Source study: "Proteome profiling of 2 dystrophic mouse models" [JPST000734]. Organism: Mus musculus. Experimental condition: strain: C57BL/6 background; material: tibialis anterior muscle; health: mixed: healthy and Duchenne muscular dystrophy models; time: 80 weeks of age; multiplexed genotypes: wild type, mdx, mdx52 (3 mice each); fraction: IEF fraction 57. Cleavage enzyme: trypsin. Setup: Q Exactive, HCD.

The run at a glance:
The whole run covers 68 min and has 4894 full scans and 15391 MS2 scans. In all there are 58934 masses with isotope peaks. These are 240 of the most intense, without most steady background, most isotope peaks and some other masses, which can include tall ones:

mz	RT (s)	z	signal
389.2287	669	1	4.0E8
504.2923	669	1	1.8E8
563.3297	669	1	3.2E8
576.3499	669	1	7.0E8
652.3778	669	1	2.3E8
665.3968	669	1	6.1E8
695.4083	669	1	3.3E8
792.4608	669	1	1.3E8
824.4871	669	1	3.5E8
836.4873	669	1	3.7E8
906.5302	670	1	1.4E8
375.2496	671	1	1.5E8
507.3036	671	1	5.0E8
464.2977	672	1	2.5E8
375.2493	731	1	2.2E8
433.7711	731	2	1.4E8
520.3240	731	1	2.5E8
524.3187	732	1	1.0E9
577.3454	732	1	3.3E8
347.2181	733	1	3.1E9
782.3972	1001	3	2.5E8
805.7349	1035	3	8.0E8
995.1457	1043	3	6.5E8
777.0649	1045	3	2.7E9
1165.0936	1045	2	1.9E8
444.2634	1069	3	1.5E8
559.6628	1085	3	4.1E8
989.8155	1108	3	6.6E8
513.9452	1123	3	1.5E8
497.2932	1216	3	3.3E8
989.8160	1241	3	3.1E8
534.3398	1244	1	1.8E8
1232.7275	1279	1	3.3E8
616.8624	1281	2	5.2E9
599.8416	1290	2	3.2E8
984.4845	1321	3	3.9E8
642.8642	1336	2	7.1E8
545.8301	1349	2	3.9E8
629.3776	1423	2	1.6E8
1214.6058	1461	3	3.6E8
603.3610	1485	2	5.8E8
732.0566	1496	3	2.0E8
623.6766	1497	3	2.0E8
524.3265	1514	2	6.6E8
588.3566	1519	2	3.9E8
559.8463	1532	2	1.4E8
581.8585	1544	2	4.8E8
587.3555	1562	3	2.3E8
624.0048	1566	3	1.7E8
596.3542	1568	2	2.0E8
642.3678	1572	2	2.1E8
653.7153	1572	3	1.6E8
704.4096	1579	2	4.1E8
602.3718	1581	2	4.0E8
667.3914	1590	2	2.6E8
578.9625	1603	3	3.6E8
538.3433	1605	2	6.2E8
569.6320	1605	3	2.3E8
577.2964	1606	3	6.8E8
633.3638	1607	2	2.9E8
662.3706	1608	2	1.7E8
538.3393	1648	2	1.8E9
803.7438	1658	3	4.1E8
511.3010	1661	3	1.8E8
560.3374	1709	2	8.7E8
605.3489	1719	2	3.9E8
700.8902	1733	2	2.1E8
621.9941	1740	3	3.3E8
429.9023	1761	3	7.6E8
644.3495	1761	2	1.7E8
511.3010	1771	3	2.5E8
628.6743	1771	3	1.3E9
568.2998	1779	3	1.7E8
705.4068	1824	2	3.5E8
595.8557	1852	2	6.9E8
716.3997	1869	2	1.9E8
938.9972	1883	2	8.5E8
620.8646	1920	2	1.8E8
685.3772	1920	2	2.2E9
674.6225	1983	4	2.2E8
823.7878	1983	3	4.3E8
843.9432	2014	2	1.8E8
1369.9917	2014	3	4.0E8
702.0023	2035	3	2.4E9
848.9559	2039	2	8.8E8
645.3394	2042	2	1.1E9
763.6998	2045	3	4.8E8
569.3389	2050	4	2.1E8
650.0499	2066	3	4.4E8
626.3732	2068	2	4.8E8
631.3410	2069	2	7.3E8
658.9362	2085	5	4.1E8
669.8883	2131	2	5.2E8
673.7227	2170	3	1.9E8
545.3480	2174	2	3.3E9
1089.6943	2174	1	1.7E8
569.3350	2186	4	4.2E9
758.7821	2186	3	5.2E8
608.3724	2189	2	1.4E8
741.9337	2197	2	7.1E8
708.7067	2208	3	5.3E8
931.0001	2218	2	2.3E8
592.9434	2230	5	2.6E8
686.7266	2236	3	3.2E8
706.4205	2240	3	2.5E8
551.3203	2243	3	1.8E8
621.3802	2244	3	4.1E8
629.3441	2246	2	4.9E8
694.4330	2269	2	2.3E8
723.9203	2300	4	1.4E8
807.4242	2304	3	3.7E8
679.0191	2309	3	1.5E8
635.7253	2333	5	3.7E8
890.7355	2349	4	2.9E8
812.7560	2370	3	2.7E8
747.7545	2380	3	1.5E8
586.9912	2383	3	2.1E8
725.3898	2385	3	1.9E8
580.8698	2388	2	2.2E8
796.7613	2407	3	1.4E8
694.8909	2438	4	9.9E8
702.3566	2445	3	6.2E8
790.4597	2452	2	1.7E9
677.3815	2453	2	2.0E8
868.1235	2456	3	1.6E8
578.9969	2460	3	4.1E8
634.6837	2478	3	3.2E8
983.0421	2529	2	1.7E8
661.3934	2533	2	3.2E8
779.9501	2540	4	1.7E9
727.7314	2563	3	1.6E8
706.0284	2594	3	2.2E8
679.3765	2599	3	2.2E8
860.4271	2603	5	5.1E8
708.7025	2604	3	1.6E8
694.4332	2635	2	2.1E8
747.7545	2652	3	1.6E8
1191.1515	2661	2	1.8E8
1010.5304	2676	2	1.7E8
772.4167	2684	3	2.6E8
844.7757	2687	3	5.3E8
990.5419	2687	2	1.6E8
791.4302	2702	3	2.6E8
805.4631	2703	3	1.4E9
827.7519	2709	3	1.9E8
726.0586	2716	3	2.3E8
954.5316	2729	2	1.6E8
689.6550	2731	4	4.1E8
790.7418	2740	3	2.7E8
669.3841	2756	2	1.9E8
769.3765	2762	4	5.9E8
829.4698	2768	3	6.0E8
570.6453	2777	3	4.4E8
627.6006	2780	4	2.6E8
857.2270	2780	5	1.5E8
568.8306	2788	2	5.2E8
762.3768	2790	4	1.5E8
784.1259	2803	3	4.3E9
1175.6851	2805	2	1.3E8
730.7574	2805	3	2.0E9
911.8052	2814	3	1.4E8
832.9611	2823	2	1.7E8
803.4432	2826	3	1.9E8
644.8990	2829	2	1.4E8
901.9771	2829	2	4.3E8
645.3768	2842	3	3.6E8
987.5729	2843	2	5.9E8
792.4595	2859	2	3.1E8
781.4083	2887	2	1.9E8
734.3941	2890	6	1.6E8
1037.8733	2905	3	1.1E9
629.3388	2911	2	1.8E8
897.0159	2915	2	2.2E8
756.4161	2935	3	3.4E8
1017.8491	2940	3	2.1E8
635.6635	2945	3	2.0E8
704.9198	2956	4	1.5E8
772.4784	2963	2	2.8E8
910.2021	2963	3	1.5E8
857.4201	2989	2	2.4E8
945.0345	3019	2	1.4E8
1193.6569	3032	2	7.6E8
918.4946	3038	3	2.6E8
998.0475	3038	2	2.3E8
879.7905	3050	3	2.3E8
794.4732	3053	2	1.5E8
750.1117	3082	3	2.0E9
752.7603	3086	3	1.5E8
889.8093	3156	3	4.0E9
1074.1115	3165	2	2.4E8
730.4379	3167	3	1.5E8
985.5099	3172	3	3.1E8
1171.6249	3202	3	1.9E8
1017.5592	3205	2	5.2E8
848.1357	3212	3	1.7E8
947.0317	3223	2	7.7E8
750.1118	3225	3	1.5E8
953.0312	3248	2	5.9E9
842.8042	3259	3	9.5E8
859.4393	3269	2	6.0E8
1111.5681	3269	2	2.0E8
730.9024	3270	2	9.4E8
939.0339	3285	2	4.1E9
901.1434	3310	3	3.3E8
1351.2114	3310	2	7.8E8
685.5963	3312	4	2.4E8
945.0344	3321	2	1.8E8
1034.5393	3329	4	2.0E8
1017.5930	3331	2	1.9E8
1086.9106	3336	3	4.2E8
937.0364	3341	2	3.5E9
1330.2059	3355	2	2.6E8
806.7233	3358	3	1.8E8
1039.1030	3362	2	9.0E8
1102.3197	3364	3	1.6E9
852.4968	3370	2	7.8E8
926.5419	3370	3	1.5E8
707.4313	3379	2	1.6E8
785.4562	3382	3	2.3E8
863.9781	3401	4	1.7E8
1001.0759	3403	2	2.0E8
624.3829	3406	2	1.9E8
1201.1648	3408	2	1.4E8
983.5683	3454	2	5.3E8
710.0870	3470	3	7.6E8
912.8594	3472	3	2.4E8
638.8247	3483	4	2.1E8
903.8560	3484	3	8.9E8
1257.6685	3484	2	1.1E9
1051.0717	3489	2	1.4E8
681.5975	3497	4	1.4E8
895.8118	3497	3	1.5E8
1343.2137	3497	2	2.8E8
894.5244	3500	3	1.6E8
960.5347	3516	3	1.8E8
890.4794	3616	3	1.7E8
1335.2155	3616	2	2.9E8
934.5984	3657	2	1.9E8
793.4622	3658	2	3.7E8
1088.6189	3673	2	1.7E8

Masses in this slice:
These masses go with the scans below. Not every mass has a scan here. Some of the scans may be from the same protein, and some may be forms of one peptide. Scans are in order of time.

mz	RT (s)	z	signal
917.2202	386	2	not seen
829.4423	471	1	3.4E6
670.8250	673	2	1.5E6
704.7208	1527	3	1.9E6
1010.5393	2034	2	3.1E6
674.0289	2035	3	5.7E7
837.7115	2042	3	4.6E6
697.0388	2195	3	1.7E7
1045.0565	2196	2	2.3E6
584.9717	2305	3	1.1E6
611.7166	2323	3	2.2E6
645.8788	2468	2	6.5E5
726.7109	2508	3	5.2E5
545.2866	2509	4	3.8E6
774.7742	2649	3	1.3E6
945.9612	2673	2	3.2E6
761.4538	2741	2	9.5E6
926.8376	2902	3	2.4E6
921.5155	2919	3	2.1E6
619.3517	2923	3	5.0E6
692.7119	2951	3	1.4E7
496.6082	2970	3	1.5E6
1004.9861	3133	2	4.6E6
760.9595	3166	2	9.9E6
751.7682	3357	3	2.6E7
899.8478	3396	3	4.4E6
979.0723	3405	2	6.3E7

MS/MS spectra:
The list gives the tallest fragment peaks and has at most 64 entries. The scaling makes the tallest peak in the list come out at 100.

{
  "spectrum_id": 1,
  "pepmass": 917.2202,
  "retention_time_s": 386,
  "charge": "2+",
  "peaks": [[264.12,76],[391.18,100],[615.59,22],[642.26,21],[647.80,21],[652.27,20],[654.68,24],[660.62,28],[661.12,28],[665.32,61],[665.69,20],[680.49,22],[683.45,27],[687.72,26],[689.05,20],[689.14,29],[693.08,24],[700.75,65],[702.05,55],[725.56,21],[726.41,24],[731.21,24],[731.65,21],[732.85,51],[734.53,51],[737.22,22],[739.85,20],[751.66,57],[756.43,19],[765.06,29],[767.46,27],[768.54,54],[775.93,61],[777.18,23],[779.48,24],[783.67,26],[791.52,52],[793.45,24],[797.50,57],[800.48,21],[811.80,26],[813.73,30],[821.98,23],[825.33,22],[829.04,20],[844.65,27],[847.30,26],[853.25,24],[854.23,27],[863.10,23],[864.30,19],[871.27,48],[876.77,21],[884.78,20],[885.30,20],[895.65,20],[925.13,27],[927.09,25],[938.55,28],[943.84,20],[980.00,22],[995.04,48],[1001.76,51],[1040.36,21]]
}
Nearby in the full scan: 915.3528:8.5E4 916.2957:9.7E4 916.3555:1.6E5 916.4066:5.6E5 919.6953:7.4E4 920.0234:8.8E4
Assignment: no confident match

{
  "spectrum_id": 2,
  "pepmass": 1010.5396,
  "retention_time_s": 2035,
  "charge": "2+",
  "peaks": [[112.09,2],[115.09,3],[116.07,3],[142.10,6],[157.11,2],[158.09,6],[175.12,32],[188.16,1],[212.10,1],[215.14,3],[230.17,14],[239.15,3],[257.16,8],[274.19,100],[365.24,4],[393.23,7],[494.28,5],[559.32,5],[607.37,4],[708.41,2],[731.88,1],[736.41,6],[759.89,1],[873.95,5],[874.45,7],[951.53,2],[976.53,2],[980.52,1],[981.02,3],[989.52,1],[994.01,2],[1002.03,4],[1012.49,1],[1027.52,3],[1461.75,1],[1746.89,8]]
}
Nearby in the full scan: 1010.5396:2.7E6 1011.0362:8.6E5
Assignment: [TMT6plex]-YTLETRPNQEGIDVR
P(correct): 0.99
Other contenders: nothing close
Labelled peaks: 112.09 -> Imm-R-NH3; 157.11 -> y1-H2O; 158.09 -> y1-NH3; 175.12 -> y1; 212.10 -> int PN; 215.14 -> int TL; 230.17 -> whole tag; 257.16 -> y2-NH3; 274.19 -> y2; 365.24 -> a1; 393.23 -> b1; 494.28 -> b2; 559.32 -> y5; 607.37 -> b3; 708.41 -> a4; 736.41 -> b4; 759.89 -> b11++; 873.95 -> b13++; 874.45 -> b13++ iso1; 976.53 -> b6-NH3; 1002.03 -> prec-NH3++; 1027.52 -> y9; 1461.75 -> b10; 1746.89 -> b13

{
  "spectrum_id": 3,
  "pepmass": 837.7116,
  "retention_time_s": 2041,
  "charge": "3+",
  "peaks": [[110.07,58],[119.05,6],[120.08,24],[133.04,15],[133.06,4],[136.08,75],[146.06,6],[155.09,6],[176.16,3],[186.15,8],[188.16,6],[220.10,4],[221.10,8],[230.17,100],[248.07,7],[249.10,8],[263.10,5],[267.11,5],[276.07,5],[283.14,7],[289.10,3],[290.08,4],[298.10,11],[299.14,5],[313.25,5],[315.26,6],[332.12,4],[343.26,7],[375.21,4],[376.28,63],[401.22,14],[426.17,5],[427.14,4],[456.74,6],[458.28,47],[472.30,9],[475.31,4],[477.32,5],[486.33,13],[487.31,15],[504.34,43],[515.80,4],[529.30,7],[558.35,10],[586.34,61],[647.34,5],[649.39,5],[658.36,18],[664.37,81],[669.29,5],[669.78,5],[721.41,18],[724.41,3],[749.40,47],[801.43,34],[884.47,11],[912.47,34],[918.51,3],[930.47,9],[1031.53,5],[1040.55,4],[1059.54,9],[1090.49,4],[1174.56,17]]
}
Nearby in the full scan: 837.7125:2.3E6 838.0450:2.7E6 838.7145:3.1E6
Assignment: [TMT6plex]-K[Succinyl]QYYFDC[Carbamidomethyl]SC[Carbamidomethyl]EHC[Carbamidomethyl]QK[TMT6plex]
P(correct): 0.90
Other contenders: nothing close
Labelled peaks: 110.07 -> Imm-H; 120.08 -> Imm-F; 133.04 -> Imm-C(cam); 136.08 -> Imm-Y; 230.17 -> whole tag; 248.07 -> int C[Carbamidomethyl]S; 249.10 -> int EH-H2O; 263.10 -> int FD; 267.11 -> int EH; 276.07 -> int DC[Carbamidomethyl]; 289.10 -> int C[Carbamidomethyl]Q; 290.08 -> int C[Carbamidomethyl]E; 298.10 -> int HC[Carbamidomethyl]; 375.21 -> b3++; 376.28 -> y1; 401.22 -> y4++; 426.17 -> int YFD; 427.14 -> int C[Carbamidomethyl]EH; 456.74 -> b4++; 458.28 -> b1; 486.33 -> y2-H2O; 487.31 -> y2-NH3; 504.34 -> y2; 558.35 -> a2; 586.34 -> b2; 647.34 -> y3-NH3; 664.37 -> y3; 669.29 -> y8++; 721.41 -> a3; 749.40 -> b3; 801.43 -> y4; 884.47 -> a4; 912.47 -> b4; 930.47 -> y5; 1059.54 -> b5; 1090.49 -> y6; 1174.56 -> b6

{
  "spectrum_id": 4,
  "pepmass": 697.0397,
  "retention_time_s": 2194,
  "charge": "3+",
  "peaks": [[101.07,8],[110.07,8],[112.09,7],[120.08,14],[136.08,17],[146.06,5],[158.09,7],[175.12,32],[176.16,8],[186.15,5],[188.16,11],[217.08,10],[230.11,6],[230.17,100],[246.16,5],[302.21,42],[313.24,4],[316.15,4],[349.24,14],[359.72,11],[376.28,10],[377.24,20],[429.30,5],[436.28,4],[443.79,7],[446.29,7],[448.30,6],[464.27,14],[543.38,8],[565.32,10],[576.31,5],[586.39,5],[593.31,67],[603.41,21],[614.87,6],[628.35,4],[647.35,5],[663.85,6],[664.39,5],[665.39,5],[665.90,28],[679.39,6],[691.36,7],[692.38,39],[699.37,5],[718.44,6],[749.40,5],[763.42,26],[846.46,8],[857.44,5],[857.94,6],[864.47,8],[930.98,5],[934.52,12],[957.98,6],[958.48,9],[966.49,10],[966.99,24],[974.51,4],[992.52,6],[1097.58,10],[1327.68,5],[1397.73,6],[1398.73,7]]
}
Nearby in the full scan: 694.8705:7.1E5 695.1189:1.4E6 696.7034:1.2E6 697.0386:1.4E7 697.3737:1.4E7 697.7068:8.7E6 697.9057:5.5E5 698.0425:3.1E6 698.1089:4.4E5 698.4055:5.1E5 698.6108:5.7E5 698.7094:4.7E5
Assignment: [TMT6plex]-FSEVATQYSEDK[TMT6plex]AR
P(correct): 0.99
Other contenders: nothing close
Labelled peaks: 101.07 -> Imm-Q; 112.09 -> Imm-R-NH3; 120.08 -> Imm-F; 136.08 -> Imm-Y; 158.09 -> y1-NH3; 175.12 -> y1; 217.08 -> int SE; 230.11 -> int TQ; 230.17 -> whole tag; 246.16 -> y2; 302.21 -> y3++; 316.15 -> int SEV; 349.24 -> a1; 359.72 -> y4++; 377.24 -> b1; 429.30 -> int K[TMT6plex]A; 436.28 -> a2; 464.27 -> b2; 565.32 -> a3; 586.39 -> y3-NH3; 593.31 -> b3; 603.41 -> y3; 663.85 -> y9++; 664.39 -> a4; 691.36 -> prec-NH3+++; 692.38 -> b4; 699.37 -> y10++; 718.44 -> y4; 763.42 -> b5; 846.46 -> b6-H2O; 864.47 -> b6; 934.52 -> y6; 974.51 -> b7-H2O; 992.52 -> b7; 1097.58 -> y7; 1397.73 -> y10; 1398.73 -> y10 iso1

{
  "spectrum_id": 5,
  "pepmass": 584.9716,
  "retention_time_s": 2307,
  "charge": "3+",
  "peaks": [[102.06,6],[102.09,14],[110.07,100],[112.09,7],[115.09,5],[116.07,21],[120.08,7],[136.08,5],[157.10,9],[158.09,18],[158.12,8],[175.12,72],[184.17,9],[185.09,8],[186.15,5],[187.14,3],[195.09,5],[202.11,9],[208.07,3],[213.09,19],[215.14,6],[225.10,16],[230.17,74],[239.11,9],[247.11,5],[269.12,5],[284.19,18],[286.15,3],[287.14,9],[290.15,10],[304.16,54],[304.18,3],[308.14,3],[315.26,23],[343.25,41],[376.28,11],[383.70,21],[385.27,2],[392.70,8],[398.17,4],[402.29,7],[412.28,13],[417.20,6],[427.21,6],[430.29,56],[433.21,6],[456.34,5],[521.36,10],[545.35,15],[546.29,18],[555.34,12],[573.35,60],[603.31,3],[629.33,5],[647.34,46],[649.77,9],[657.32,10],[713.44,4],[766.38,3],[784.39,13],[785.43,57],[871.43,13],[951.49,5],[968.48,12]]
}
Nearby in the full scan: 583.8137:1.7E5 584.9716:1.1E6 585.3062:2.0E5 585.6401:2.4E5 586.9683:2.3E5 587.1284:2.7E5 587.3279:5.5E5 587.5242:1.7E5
Assignment: [TMT6plex]-LSE[Methyl]PDPSHTLEER
P(correct): 0.90
Other contenders: nothing close
Labelled peaks: 102.06 -> Imm-E; 110.07 -> Imm-H; 112.09 -> Imm-R-NH3; 157.10 -> int PS-CO; 158.09 -> y1-NH3; 175.12 -> y1; 185.09 -> int PS; 187.14 -> int TL-CO; 213.09 -> int PD; 215.14 -> int TL; 225.10 -> int SH; 230.17 -> whole tag; 239.11 -> int HT; 286.15 -> y2-H2O; 287.14 -> y2-NH3; 304.16 -> y2; 315.26 -> a1; 343.25 -> b1; 383.70 -> y6-H2O++; 392.70 -> y6++; 402.29 -> a2; 412.28 -> b2-H2O; 427.21 -> y7-H2O++; 430.29 -> b2; 433.21 -> y3; 545.35 -> a3; 546.29 -> y4; 555.34 -> b3-H2O; 573.35 -> b3; 629.33 -> y5-H2O; 647.34 -> y5; 766.38 -> y6-H2O; 784.39 -> y6; 785.43 -> b5; 871.43 -> y7; 951.49 -> b7-H2O; 968.48 -> y8

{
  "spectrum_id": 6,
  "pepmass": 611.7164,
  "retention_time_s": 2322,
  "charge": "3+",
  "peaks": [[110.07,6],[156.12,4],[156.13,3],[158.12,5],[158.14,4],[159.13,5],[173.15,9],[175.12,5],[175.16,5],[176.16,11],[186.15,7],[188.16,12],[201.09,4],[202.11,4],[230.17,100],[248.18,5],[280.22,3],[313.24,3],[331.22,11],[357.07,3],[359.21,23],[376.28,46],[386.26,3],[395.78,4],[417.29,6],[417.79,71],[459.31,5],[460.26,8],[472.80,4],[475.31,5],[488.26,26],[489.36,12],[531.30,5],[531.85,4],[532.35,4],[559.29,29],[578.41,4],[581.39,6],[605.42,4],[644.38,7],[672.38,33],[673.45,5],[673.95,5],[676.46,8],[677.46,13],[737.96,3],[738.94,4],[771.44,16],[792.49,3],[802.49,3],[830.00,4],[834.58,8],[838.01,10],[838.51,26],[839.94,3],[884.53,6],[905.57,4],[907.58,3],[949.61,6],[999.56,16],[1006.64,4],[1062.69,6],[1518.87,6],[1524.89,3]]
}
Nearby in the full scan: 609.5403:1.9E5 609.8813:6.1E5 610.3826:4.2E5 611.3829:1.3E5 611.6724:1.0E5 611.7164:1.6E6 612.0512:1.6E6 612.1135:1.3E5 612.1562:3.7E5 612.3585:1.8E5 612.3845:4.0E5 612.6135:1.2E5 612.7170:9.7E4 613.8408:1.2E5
Assignment: [TMT6plex]-EEALVLDTK[TMT6plex]K[TMT6plex]
P(correct): 0.99
Other contenders: nothing close
Labelled peaks: 201.09 -> int EA; 230.17 -> whole tag; 331.22 -> a1; 359.21 -> b1; 376.28 -> y1; 417.79 -> y3++; 459.31 -> int TK[TMT6plex]; 460.26 -> a2; 475.31 -> y4++; 488.26 -> b2; 531.30 -> a3; 531.85 -> y5++; 532.35 -> y5++ iso1; 559.29 -> b3; 581.39 -> y6++; 644.38 -> a4; 672.38 -> b4; 673.45 -> y8++; 673.95 -> y8++ iso1; 737.96 -> y9++; 771.44 -> b5; 834.58 -> y3; 884.53 -> b6; 949.61 -> y4; 999.56 -> b7; 1062.69 -> y5

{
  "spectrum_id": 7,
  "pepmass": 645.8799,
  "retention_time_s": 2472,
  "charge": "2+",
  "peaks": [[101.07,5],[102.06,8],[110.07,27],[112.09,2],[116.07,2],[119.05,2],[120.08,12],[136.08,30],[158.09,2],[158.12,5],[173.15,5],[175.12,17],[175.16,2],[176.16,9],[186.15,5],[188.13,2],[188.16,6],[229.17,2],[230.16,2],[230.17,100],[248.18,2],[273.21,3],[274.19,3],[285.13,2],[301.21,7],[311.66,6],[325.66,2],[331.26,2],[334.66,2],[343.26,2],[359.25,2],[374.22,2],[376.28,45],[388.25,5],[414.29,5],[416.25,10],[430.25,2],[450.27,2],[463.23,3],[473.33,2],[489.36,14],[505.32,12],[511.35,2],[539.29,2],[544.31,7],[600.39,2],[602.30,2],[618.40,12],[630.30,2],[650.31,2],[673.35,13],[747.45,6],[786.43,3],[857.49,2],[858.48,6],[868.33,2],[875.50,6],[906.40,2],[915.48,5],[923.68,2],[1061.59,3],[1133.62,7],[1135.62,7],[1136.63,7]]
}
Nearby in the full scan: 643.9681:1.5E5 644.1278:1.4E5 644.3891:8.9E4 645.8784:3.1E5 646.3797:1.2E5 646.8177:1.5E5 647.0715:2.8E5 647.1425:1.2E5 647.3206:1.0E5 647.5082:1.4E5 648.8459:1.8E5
Assignment: [TMT6plex]-AWGELEK[TMT6plex]
P(correct): 0.98
Other contenders: nothing close
Labelled peaks: 102.06 -> Imm-E; 230.17 -> whole tag; 273.21 -> a1; 301.21 -> b1; 359.25 -> y1-NH3; 376.28 -> y1; 505.32 -> y2; 544.31 -> b3; 600.39 -> y3-H2O; 618.40 -> y3; 673.35 -> b4; 747.45 -> y4; 786.43 -> b5; 915.48 -> b6

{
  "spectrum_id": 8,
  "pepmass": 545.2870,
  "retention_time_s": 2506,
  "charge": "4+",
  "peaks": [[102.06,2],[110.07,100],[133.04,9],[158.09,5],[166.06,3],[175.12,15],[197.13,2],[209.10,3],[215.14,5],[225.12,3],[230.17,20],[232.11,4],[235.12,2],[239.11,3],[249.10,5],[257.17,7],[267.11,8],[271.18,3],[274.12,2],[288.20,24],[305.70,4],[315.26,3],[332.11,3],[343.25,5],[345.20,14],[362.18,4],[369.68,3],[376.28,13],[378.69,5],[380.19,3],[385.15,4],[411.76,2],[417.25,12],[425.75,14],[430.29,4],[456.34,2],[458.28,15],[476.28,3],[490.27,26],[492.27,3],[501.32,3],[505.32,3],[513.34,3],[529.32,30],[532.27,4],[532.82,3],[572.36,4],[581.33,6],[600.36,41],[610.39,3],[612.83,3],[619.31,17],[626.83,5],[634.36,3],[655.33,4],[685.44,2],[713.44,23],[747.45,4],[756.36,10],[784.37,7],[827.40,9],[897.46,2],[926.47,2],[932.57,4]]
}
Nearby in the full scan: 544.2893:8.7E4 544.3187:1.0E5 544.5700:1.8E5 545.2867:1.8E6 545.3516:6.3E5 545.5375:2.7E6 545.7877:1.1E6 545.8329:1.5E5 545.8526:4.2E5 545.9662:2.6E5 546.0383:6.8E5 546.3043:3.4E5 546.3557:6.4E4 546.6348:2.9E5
Assignment: [TMT6plex]-DLAALHEIC[Carbamidomethyl]VAHSDELR
P(correct): 0.99
Other contenders: nothing close
Labelled peaks: 102.06 -> Imm-E; 110.07 -> Imm-H; 133.04 -> Imm-C(cam); 158.09 -> y1-NH3; 175.12 -> y1; 209.10 -> int AH; 230.17 -> whole tag; 239.11 -> int HE-CO; 249.10 -> int HE-H2O; 267.11 -> int HE; 271.18 -> y2-NH3; 274.12 -> int IC[Carbamidomethyl]; 288.20 -> y2; 332.11 -> int SDE; 345.20 -> b1; 362.18 -> int LHE-H2O; 369.68 -> y6-H2O++; 378.69 -> y6++; 380.19 -> int LHE; 417.25 -> y3; 425.75 -> b6++; 430.29 -> a2; 458.28 -> b2; 490.27 -> b7++; 501.32 -> a3; 529.32 -> b3; 532.27 -> y4; 572.36 -> a4; 600.36 -> b4; 619.31 -> y5; 626.83 -> b9++; 685.44 -> a5; 713.44 -> b5; 756.36 -> y6; 827.40 -> y7; 926.47 -> y8

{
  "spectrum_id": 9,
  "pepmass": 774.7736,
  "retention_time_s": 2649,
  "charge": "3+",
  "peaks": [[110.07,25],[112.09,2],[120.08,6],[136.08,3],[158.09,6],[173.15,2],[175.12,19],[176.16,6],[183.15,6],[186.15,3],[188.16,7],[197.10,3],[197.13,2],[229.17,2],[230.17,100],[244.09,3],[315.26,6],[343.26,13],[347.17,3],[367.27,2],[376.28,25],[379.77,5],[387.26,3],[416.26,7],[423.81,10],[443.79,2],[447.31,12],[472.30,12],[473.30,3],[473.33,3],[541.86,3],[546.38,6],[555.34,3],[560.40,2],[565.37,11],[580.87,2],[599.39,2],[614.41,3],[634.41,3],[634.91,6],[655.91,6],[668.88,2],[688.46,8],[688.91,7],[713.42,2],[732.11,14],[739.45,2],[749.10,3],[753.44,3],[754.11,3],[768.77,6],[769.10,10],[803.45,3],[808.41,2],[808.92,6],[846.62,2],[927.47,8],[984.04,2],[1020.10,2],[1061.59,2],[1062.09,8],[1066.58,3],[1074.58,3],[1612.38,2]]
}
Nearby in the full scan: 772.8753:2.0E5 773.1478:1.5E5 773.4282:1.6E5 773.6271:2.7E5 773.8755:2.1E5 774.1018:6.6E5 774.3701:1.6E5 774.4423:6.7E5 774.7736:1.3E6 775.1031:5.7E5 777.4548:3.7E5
Assignment: [TMT6plex]-LEM[Oxidation]IAM[Oxidation]ENPADLK[TMT6plex]K[TMT6plex]
P(correct): 0.99
Other contenders: nothing close
Labelled peaks: 230.17 -> whole tag; 315.26 -> a1; 343.26 -> b1; 367.27 -> y2++; 376.28 -> y1; 423.81 -> y3++; 472.30 -> b2; 555.34 -> b3-CH4SO; 565.37 -> y6++; 739.45 -> b5-CH4SO; 753.44 -> prec-CH4SO+++; 768.77 -> prec-H2O+++; 769.10 -> prec-NH3+++; 803.45 -> b5; 846.62 -> y3

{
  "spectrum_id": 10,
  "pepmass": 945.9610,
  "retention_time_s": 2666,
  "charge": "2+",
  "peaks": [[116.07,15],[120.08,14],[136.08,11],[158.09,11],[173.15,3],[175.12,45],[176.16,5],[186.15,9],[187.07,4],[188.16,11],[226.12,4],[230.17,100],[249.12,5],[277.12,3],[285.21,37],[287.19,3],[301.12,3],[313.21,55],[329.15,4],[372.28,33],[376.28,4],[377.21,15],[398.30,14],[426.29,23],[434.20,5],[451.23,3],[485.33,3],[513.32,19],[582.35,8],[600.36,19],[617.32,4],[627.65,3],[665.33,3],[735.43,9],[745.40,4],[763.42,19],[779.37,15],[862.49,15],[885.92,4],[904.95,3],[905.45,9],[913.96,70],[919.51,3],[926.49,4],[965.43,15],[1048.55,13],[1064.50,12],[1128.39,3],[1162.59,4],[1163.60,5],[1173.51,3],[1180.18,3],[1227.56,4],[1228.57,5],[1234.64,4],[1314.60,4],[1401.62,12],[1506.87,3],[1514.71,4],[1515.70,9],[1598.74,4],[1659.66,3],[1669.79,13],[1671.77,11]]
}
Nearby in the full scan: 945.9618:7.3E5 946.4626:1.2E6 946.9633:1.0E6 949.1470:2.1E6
Assignment: [TMT6plex]-M[Oxidation]ISSYVGENAE[Methyl]FER
P(correct): 0.85
Other contenders: something unlisted (0.15)
Labelled peaks: 120.08 -> Imm-F; 136.08 -> Imm-Y; 158.09 -> y1-NH3; 175.12 -> y1; 230.17 -> whole tag; 301.12 -> int GEN; 329.15 -> int NAE[Methyl]; 377.21 -> b1; 426.29 -> b2-CH4SO; 434.20 -> y3-NH3; 451.23 -> y3; 513.32 -> b3-CH4SO; 600.36 -> b4-CH4SO; 665.33 -> y5; 763.42 -> b5-CH4SO; 779.37 -> y6; 862.49 -> b6-CH4SO; 913.96 -> prec-CH4SO++; 919.51 -> b7-CH4SO; 926.49 -> b6; 965.43 -> y8; 1048.55 -> b8-CH4SO; 1064.50 -> y9; 1162.59 -> b9-CH4SO; 1163.60 -> b9-CH4SO iso1; 1227.56 -> y10; 1228.57 -> y10 iso1; 1314.60 -> y11; 1401.62 -> y12; 1514.71 -> y13

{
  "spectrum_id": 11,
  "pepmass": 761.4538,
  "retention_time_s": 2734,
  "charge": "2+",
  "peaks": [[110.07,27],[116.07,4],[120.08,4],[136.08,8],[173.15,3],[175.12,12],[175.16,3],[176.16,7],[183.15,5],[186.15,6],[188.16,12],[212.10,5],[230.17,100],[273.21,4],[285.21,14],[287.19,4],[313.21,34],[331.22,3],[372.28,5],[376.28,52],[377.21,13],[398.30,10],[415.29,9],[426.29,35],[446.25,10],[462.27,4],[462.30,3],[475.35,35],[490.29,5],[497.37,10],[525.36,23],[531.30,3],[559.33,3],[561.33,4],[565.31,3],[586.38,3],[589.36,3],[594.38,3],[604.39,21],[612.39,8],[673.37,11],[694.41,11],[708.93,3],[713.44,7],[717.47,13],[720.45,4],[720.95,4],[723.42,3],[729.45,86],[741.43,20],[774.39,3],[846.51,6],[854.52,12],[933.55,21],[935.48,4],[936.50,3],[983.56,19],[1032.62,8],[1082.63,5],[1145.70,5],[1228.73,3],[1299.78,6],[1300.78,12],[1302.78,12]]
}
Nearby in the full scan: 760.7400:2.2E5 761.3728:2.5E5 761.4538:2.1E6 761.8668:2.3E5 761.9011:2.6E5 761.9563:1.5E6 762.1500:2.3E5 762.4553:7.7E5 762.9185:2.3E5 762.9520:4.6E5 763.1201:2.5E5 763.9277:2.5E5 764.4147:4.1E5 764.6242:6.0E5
Assignment: [TMT6plex]-M[Oxidation]LVSEIEVK[TMT6plex]
P(correct): 0.99
Other contenders: nothing close
Labelled peaks: 230.17 -> whole tag; 376.28 -> y1; 377.21 -> b1; 426.29 -> b2-CH4SO; 462.30 -> a2; 475.35 -> y2; 490.29 -> b2; 525.36 -> b3-CH4SO; 586.38 -> y3-H2O; 589.36 -> b3; 604.39 -> y3; 612.39 -> b4-CH4SO; 717.47 -> y4; 729.45 -> prec-CH4SO++; 741.43 -> b5-CH4SO; 846.51 -> y5; 854.52 -> b6-CH4SO; 933.55 -> y6; 983.56 -> b7-CH4SO; 1032.62 -> y7; 1082.63 -> b8-CH4SO; 1145.70 -> y8

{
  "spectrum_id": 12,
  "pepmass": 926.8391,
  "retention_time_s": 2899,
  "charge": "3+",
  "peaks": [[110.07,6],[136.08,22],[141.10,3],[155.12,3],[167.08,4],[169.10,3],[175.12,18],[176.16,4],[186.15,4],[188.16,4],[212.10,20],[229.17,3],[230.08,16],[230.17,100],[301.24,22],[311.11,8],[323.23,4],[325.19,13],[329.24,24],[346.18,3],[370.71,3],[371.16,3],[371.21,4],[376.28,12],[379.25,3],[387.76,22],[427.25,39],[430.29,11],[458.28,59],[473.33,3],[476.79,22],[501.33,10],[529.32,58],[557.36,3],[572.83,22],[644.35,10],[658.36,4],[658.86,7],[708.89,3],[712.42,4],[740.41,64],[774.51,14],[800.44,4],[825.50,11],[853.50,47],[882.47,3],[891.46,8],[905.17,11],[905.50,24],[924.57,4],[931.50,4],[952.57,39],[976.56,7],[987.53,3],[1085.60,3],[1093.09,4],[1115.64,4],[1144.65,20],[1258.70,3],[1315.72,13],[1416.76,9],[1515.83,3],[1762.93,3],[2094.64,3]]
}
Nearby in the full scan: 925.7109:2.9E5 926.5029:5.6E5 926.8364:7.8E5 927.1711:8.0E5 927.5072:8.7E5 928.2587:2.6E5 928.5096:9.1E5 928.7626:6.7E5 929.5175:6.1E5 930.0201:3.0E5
Assignment: [TMT6plex]-VEAPNLVYM[Oxidation]VTGNPASDEIK[TMT6plex]R picked at isotope +1
P(correct): 0.99
Other contenders: nothing close
Labelled peaks: 136.08 -> Imm-Y; 141.10 -> int AP-CO; 169.10 -> int AP; 175.12 -> y1; 212.10 -> int PN; 230.17 -> whole tag; 301.24 -> a1; 311.11 -> int YM[Oxidation]; 323.23 -> y3++; 325.19 -> int PNL; 329.24 -> b1; 371.16 -> int PASD; 387.76 -> y4++; 430.29 -> a2; 458.28 -> b2; 501.33 -> a3; 529.32 -> b3; 572.83 -> y8++; 658.36 -> y10++; 658.86 -> y10++ iso1; 708.89 -> y11++; 712.42 -> a5; 740.41 -> b5; 774.51 -> y4; 825.50 -> a6; 853.50 -> b6; 905.17 -> prec-CH4SO+++; 905.50 -> prec-CH4SO+++ iso1; 924.57 -> a7; 952.57 -> b7; 976.56 -> y6; 1115.64 -> b8; 1144.65 -> y8; 1258.70 -> y9; 1315.72 -> y10; 1416.76 -> y11; 1515.83 -> y12

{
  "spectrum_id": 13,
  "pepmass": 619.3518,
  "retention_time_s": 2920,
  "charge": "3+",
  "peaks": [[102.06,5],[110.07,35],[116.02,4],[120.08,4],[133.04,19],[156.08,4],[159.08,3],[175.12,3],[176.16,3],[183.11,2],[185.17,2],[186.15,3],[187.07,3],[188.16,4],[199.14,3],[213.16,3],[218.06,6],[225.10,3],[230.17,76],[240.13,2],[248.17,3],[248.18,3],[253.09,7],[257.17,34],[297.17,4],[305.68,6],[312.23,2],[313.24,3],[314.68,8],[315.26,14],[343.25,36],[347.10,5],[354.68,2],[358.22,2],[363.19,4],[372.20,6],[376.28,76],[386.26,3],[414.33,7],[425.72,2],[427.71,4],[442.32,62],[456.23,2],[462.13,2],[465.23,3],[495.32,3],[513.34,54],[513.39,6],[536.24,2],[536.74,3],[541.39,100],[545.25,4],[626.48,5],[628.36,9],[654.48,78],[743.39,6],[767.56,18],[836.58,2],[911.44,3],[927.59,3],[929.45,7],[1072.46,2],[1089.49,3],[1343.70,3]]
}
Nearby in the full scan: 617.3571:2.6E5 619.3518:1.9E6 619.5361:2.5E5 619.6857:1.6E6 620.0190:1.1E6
Assignment: [TMT6plex]-LVVLLC[Carbamidomethyl]GEDDHK[TMT6plex]
P(correct): 0.99
Other contenders: nothing close
Labelled peaks: 102.06 -> Imm-E; 110.07 -> Imm-H; 133.04 -> Imm-C(cam); 159.08 -> int GE-CO; 185.17 -> int VL-CO; 187.07 -> int GE; 199.14 -> int VV; 213.16 -> int VL; 218.06 -> int C[Carbamidomethyl]G; 225.10 -> int DH-CO; 230.17 -> whole tag; 253.09 -> int DH; 257.17 -> y2++; 305.68 -> y3-H2O++; 312.23 -> int VVL; 314.68 -> y3++; 315.26 -> a1; 343.25 -> b1; 347.10 -> int C[Carbamidomethyl]GE; 363.19 -> y4-H2O++; 372.20 -> y4++; 376.28 -> y1; 414.33 -> a2; 427.71 -> y5-H2O++; 442.32 -> b2; 456.23 -> y6-H2O++; 462.13 -> int C[Carbamidomethyl]GED; 465.23 -> y6++; 495.32 -> y2-H2O; 513.34 -> y2; 513.39 -> a3; 536.24 -> y7-H2O++; 536.74 -> y7-H2O++ iso1; 541.39 -> b3; 545.25 -> y7++; 626.48 -> a4; 628.36 -> y3; 654.48 -> b4; 743.39 -> y4; 767.56 -> b5; 911.44 -> y6-H2O; 927.59 -> b6; 929.45 -> y6; 1072.46 -> y7-NH3; 1089.49 -> y7; 1343.70 -> b10

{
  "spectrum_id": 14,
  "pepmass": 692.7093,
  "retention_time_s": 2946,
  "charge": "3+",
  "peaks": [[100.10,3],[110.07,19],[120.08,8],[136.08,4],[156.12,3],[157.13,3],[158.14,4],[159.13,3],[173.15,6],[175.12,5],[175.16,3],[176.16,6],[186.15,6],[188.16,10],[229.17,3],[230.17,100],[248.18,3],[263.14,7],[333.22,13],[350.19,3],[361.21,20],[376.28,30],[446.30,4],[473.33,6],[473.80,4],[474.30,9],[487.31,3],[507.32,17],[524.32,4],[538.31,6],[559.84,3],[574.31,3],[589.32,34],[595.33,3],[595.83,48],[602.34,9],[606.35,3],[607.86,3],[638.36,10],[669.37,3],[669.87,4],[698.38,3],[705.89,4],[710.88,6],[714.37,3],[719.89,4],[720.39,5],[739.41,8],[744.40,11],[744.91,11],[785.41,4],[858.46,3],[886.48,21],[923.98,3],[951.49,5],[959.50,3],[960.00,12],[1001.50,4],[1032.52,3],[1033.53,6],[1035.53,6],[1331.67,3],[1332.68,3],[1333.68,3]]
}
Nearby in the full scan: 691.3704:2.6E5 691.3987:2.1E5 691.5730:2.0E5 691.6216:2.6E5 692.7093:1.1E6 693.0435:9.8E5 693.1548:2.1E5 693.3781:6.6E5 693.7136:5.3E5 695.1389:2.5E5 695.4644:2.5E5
Assignment: [TMT6plex]-MLDK[TMT6plex]EDFTMMK[TMT6plex]
P(correct): 0.99
Other contenders: nothing close
Labelled peaks: 120.08 -> Imm-F; 230.17 -> whole tag; 333.22 -> a1; 361.21 -> b1; 376.28 -> y1; 446.30 -> a2; 473.80 -> b4++; 474.30 -> b2; 487.31 -> int K[TMT6plex]E; 507.32 -> y2; 538.31 -> b5++; 589.32 -> b3; 595.83 -> b6++; 602.34 -> int DK[TMT6plex]E; 638.36 -> y3; 669.37 -> b7++; 669.87 -> b7++ iso1; 710.88 -> b8-H2O++; 719.89 -> b8++; 720.39 -> b8++ iso1; 739.41 -> y4; 744.40 -> y8++; 744.91 -> y8++ iso1; 785.41 -> b9++; 858.46 -> y10++; 886.48 -> y5; 1001.50 -> y6

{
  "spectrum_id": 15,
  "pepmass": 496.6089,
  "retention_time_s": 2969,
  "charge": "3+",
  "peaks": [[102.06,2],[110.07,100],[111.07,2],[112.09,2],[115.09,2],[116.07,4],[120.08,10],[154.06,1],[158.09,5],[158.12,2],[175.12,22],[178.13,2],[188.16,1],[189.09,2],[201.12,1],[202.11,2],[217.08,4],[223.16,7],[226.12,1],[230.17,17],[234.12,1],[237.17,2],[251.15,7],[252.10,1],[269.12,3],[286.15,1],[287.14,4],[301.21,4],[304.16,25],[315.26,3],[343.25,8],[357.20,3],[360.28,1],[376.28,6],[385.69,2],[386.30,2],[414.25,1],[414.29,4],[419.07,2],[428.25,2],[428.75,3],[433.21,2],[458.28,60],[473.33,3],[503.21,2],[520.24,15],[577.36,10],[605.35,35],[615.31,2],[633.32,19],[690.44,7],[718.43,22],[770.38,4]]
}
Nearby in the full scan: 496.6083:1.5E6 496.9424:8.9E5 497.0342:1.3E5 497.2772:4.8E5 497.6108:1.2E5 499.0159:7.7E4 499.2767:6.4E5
Assignment: [TMT6plex]-IDFLHLSEER
P(correct): 0.99
Other contenders: nothing close
Labelled peaks: 102.06 -> Imm-E; 110.07 -> Imm-H; 112.09 -> Imm-R-NH3; 120.08 -> Imm-F; 158.09 -> y1-NH3; 175.12 -> y1; 189.09 -> int SE-CO; 201.12 -> int LS; 217.08 -> int SE; 223.16 -> int LH-CO; 230.17 -> whole tag; 251.15 -> int LH; 286.15 -> y2-H2O; 287.14 -> y2-NH3; 304.16 -> y2; 315.26 -> a1; 343.25 -> b1; 385.69 -> y6++; 428.25 -> b5++; 433.21 -> y3; 458.28 -> b2; 503.21 -> y4-NH3; 520.24 -> y4; 577.36 -> a3; 605.35 -> b3; 615.31 -> y5-H2O; 633.32 -> y5; 690.44 -> a4; 718.43 -> b4; 770.38 -> y6

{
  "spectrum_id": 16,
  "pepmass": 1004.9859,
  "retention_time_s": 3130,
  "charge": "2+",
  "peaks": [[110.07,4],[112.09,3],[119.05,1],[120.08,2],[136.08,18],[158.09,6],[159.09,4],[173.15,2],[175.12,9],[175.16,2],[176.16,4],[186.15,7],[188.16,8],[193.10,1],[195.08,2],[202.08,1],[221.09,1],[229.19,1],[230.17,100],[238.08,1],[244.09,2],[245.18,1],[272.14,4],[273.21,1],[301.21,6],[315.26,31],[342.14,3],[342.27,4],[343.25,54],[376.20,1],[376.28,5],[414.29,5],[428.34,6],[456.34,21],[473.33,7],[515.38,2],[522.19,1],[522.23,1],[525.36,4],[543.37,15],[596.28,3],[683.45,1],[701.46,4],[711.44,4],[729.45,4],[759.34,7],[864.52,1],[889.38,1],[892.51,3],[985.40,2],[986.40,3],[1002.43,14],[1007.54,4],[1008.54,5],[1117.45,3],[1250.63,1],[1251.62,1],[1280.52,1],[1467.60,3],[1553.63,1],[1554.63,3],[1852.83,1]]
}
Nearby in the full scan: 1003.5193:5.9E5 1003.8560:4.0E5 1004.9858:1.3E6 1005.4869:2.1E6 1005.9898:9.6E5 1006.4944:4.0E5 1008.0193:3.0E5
Assignment: [TMT6plex]-LISWYDNEYGYSNR
P(correct): 0.99
Other contenders: nothing close
Labelled peaks: 112.09 -> Imm-R-NH3; 136.08 -> Imm-Y; 158.09 -> y1-NH3; 159.09 -> Imm-W; 175.12 -> y1; 193.10 -> int YG-CO; 202.08 -> int SN; 221.09 -> int YG; 230.17 -> whole tag; 244.09 -> int NE; 272.14 -> y2-NH3; 315.26 -> a1; 343.25 -> b1; 376.20 -> y3; 428.34 -> a2; 456.34 -> b2; 515.38 -> a3; 522.19 -> int YDNE; 522.23 -> y4-NH3; 525.36 -> b3-H2O; 543.37 -> b3; 596.28 -> y5; 701.46 -> a4; 711.44 -> b4-H2O; 729.45 -> b4; 759.34 -> y6; 864.52 -> a5; 892.51 -> b5; 985.40 -> y8-NH3; 1002.43 -> y8; 1007.54 -> b6; 1008.54 -> b6 iso1; 1117.45 -> y9; 1250.63 -> b8; 1251.62 -> b8 iso1; 1280.52 -> y10; 1553.63 -> y12

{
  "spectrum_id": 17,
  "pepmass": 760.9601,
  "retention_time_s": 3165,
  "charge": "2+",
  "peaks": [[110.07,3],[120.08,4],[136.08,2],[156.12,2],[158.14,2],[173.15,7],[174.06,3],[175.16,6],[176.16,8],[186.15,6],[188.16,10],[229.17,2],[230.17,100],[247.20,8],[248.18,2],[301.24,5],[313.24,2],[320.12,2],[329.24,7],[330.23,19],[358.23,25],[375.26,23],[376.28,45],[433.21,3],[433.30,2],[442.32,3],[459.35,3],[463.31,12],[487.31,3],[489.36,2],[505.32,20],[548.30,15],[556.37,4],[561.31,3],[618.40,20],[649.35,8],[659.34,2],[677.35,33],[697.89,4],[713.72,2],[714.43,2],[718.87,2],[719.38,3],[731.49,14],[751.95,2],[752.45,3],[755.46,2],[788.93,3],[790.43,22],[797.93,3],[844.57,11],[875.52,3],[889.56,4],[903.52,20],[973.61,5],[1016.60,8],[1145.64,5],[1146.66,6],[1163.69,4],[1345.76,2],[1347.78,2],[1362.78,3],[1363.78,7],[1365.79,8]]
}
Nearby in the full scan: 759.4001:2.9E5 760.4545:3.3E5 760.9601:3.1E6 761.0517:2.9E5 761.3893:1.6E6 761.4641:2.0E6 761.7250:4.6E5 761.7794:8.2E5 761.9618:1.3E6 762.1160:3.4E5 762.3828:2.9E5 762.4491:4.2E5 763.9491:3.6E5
Assignment: [TMT6plex]-QW[Trp->Kynurenin]ELLLEK[TMT6plex]
P(correct): 0.90
Other contenders: nothing close
Labelled peaks: 230.17 -> whole tag; 320.12 -> int W[Trp->Kynurenin]E; 330.23 -> a1; 358.23 -> b1; 376.28 -> y1; 433.21 -> int W[Trp->Kynurenin]EL; 487.31 -> y6++; 505.32 -> y2; 548.30 -> b2; 618.40 -> y3; 649.35 -> a3; 659.34 -> b3-H2O; 677.35 -> b3; 731.49 -> y4; 751.95 -> prec-H2O++; 752.45 -> prec-NH3++; 790.43 -> b4; 844.57 -> y5; 875.52 -> a5; 903.52 -> b5; 973.61 -> y6; 1016.60 -> b6; 1145.64 -> b7; 1146.66 -> y7-NH3; 1163.69 -> y7

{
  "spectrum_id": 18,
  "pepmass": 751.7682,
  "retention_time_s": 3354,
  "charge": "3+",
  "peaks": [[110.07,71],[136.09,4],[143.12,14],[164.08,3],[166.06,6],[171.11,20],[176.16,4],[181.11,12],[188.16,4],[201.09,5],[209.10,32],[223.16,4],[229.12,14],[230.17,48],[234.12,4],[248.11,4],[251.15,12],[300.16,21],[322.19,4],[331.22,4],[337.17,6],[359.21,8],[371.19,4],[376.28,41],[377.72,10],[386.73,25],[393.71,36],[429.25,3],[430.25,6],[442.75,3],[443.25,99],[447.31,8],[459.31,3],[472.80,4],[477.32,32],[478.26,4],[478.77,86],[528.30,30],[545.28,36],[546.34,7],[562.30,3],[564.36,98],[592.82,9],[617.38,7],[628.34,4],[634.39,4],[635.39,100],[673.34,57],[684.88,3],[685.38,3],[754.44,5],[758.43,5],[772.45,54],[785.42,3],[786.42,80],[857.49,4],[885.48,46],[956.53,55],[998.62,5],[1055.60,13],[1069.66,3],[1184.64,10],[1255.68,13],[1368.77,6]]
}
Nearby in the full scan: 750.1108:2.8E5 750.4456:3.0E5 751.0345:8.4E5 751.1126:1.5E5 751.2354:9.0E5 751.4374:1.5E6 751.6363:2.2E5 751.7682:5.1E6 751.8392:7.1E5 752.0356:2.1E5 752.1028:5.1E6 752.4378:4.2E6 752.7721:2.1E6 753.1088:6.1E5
Assignment: [TMT6plex]-EADQLVAVEALIHASTK[TMT6plex]
P(correct): 0.99
Other contenders: nothing close
Labelled peaks: 110.07 -> Imm-H; 143.12 -> int VA-CO; 171.11 -> int VA; 181.11 -> int HA-CO; 201.09 -> int EA; 209.10 -> int HA; 223.16 -> int IH-CO; 229.12 -> int VE; 230.17 -> whole tag; 251.15 -> int IH; 300.16 -> int AVE; 322.19 -> int IHA; 331.22 -> a1; 359.21 -> b1; 371.19 -> int AVEA; 376.28 -> y1; 377.72 -> y5-H2O++; 386.73 -> y5++; 430.25 -> b2; 459.31 -> y2-H2O; 477.32 -> y2; 545.28 -> b3; 546.34 -> y3-H2O; 564.36 -> y3; 617.38 -> y4-H2O; 635.39 -> y4; 673.34 -> b4; 754.44 -> y5-H2O; 758.43 -> a5; 772.45 -> y5; 786.42 -> b5; 956.53 -> b7; 998.62 -> y7; 1055.60 -> b8; 1069.66 -> y8; 1184.64 -> b9; 1255.68 -> b10; 1368.77 -> b11

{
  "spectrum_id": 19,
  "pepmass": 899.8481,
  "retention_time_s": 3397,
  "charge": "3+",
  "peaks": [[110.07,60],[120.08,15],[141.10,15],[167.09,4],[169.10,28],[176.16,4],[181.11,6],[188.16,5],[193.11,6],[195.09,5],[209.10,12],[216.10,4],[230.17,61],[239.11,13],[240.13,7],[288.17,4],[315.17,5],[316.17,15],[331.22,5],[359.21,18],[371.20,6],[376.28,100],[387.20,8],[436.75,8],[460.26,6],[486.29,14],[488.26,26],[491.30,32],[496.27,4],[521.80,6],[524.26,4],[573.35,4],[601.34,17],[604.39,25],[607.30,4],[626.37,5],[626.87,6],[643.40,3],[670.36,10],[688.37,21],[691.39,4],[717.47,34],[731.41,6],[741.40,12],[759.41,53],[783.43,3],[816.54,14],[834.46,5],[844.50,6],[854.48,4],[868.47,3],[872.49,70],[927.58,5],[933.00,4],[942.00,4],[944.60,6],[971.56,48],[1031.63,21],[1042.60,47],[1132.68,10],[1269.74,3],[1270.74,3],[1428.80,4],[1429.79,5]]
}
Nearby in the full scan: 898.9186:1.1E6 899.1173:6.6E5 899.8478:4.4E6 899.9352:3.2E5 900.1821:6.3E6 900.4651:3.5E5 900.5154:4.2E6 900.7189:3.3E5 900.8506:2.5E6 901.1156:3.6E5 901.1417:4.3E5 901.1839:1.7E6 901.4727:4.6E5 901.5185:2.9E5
Assignment: [TMT6plex]-EELSALVAPAFAHTSQVLIDK[TMT6plex]
P(correct): 0.99
Other contenders: nothing close
Labelled peaks: 110.07 -> Imm-H; 120.08 -> Imm-F; 141.10 -> int AP-CO; 169.10 -> int AP; 181.11 -> int AH-CO; 209.10 -> int AH; 216.10 -> int SQ; 230.17 -> whole tag; 239.11 -> int HT; 240.13 -> int APA; 315.17 -> int SQV; 316.17 -> int PAF; 331.22 -> a1; 359.21 -> b1; 376.28 -> y1; 387.20 -> int APAF; 460.26 -> a2; 488.26 -> b2; 491.30 -> y2; 524.26 -> int PAFAH; 573.35 -> a3; 601.34 -> b3; 604.39 -> y3; 670.36 -> b4-H2O; 688.37 -> b4; 717.47 -> y4; 731.41 -> a5; 741.40 -> b5-H2O; 759.41 -> b5; 783.43 -> b13++; 816.54 -> y5; 844.50 -> a6; 854.48 -> b6-H2O; 868.47 -> b15-H2O++; 872.49 -> b6; 927.58 -> y6-NH3; 933.00 -> b16-NH3++; 944.60 -> y6; 971.56 -> b7; 1031.63 -> y7; 1042.60 -> b8; 1132.68 -> y8; 1269.74 -> y9; 1270.74 -> y9 iso1; 1428.80 -> b12

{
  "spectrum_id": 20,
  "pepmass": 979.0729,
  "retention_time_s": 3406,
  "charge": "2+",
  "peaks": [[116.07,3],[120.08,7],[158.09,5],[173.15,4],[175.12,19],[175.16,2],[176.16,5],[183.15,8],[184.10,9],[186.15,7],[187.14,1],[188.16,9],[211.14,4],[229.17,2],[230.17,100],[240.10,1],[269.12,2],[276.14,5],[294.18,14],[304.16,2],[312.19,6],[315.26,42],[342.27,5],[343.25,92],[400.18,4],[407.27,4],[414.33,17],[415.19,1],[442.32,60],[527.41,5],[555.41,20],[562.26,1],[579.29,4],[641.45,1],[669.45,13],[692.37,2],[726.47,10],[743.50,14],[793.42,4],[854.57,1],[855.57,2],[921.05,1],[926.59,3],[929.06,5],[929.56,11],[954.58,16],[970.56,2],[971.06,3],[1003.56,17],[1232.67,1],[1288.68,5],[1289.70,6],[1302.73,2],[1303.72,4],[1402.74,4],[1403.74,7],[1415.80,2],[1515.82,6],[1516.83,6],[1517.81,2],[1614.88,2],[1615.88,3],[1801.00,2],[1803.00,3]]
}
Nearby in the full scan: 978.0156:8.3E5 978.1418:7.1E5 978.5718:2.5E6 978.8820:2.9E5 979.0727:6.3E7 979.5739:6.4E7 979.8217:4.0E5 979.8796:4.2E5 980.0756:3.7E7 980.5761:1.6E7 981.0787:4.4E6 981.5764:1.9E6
Assignment: [TMT6plex]-LVINGK[Succinyl]PITIFQER
P(correct): 0.90
Other contenders: nothing close
Labelled peaks: 120.08 -> Imm-F; 158.09 -> y1-NH3; 175.12 -> y1; 183.15 -> int PI-CO; 211.14 -> int PI; 230.17 -> whole tag; 276.14 -> int FQ; 294.18 -> int PIT-H2O; 304.16 -> y2; 312.19 -> int PIT; 315.26 -> a1; 343.25 -> b1; 400.18 -> int NGK[Succinyl]; 414.33 -> a2; 415.19 -> y3-NH3; 442.32 -> b2; 527.41 -> a3; 555.41 -> b3; 562.26 -> y4-NH3; 579.29 -> y4; 641.45 -> a4; 669.45 -> b4; 692.37 -> y5; 726.47 -> b5; 793.42 -> y6; 926.59 -> a6; 954.58 -> b6; 970.56 -> prec-NH3++; 971.06 -> prec-NH3++ iso1; 1003.56 -> y8; 1288.68 -> y10; 1402.74 -> y11; 1515.82 -> y12; 1516.83 -> y12 iso1; 1614.88 -> y13; 1615.88 -> y13 iso1

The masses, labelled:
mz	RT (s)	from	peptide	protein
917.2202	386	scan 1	not assigned	-
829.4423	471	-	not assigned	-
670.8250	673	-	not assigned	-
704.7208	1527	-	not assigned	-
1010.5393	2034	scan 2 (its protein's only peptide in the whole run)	[TMT6plex]-YTLETRPNQEGIDVR	Ide (rests on one peptide)
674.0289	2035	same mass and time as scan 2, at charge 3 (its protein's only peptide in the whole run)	[TMT6plex]-YTLETRPNQEGIDVR	Ide (rests on one peptide)
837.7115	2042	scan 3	[TMT6plex]-K[Succinyl]QYYFDC[Carbamidomethyl]SC[Carbamidomethyl]EHC[Carbamidomethyl]QK[TMT6plex]	Smyd1
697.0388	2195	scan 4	[TMT6plex]-FSEVATQYSEDK[TMT6plex]AR	Pin4
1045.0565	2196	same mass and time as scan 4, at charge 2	[TMT6plex]-FSEVATQYSEDK[TMT6plex]AR	Pin4
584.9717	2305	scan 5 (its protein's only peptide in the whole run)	[TMT6plex]-LSE[Methyl]PDPSHTLEER	Smoc2 (rests on one peptide)
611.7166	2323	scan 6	[TMT6plex]-EEALVLDTK[TMT6plex]K[TMT6plex]	Unc45b
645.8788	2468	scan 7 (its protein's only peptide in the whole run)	[TMT6plex]-AWGELEK[TMT6plex]	Sptbn4 (rests on one peptide)
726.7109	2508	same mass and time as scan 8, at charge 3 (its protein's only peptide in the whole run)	[TMT6plex]-DLAALHEIC[Carbamidomethyl]VAHSDELR	Rasa1 (rests on one peptide)
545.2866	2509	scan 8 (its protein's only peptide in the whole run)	[TMT6plex]-DLAALHEIC[Carbamidomethyl]VAHSDELR	Rasa1 (rests on one peptide)
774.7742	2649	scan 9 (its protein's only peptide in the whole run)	[TMT6plex]-LEM[Oxidation]IAM[Oxidation]ENPADLK[TMT6plex]K[TMT6plex]	Ube3a (rests on one peptide)
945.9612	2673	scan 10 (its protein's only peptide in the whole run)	[TMT6plex]-M[Oxidation]ISSYVGENAE[Methyl]FER	Oxct1 (rests on one peptide)
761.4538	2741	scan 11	[TMT6plex]-M[Oxidation]LVSEIEVK[TMT6plex]	Dst
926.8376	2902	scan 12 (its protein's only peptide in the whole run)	[TMT6plex]-VEAPNLVYM[Oxidation]VTGNPASDEIK[TMT6plex]R picked at isotope +1	Vwf (rests on one peptide)
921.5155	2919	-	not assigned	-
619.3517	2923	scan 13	[TMT6plex]-LVVLLC[Carbamidomethyl]GEDDHK[TMT6plex]	Unc45b
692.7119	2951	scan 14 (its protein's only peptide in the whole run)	[TMT6plex]-MLDK[TMT6plex]EDFTMMK[TMT6plex]	Gys1 (rests on one peptide)
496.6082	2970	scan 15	[TMT6plex]-IDFLHLSEER	Smyd1
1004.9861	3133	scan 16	[TMT6plex]-LISWYDNEYGYSNR	Gapdh
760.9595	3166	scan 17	[TMT6plex]-QW[Trp->Kynurenin]ELLLEK[TMT6plex]	Sptan1
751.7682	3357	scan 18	[TMT6plex]-EADQLVAVEALIHASTK[TMT6plex]	Unc45b
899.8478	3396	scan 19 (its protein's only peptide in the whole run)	[TMT6plex]-EELSALVAPAFAHTSQVLIDK[TMT6plex]	Cad (rests on one peptide)
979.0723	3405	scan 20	[TMT6plex]-LVINGK[Succinyl]PITIFQER	Gapdh

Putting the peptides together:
- Scans 3 and 15: 2 peptides of Histone-lysine N-methyltransferase Smyd1 (Smyd1, P97443). These scans cover residues 253-262 and 268-281 of its 490 residues.
- Scans 6, 13 and 18: 3 peptides of Protein unc-45 homolog B (Unc45b, Q8CGY6). These scans cover residues 264-273, 435-451 and 808-819 of its 931 residues.
- Scans 16 and 20: 2 peptides of Glyceraldehyde-3-phosphate dehydrogenase (Gapdh, P16858). These scans cover residues 65-78 and 308-321 of its 333 residues.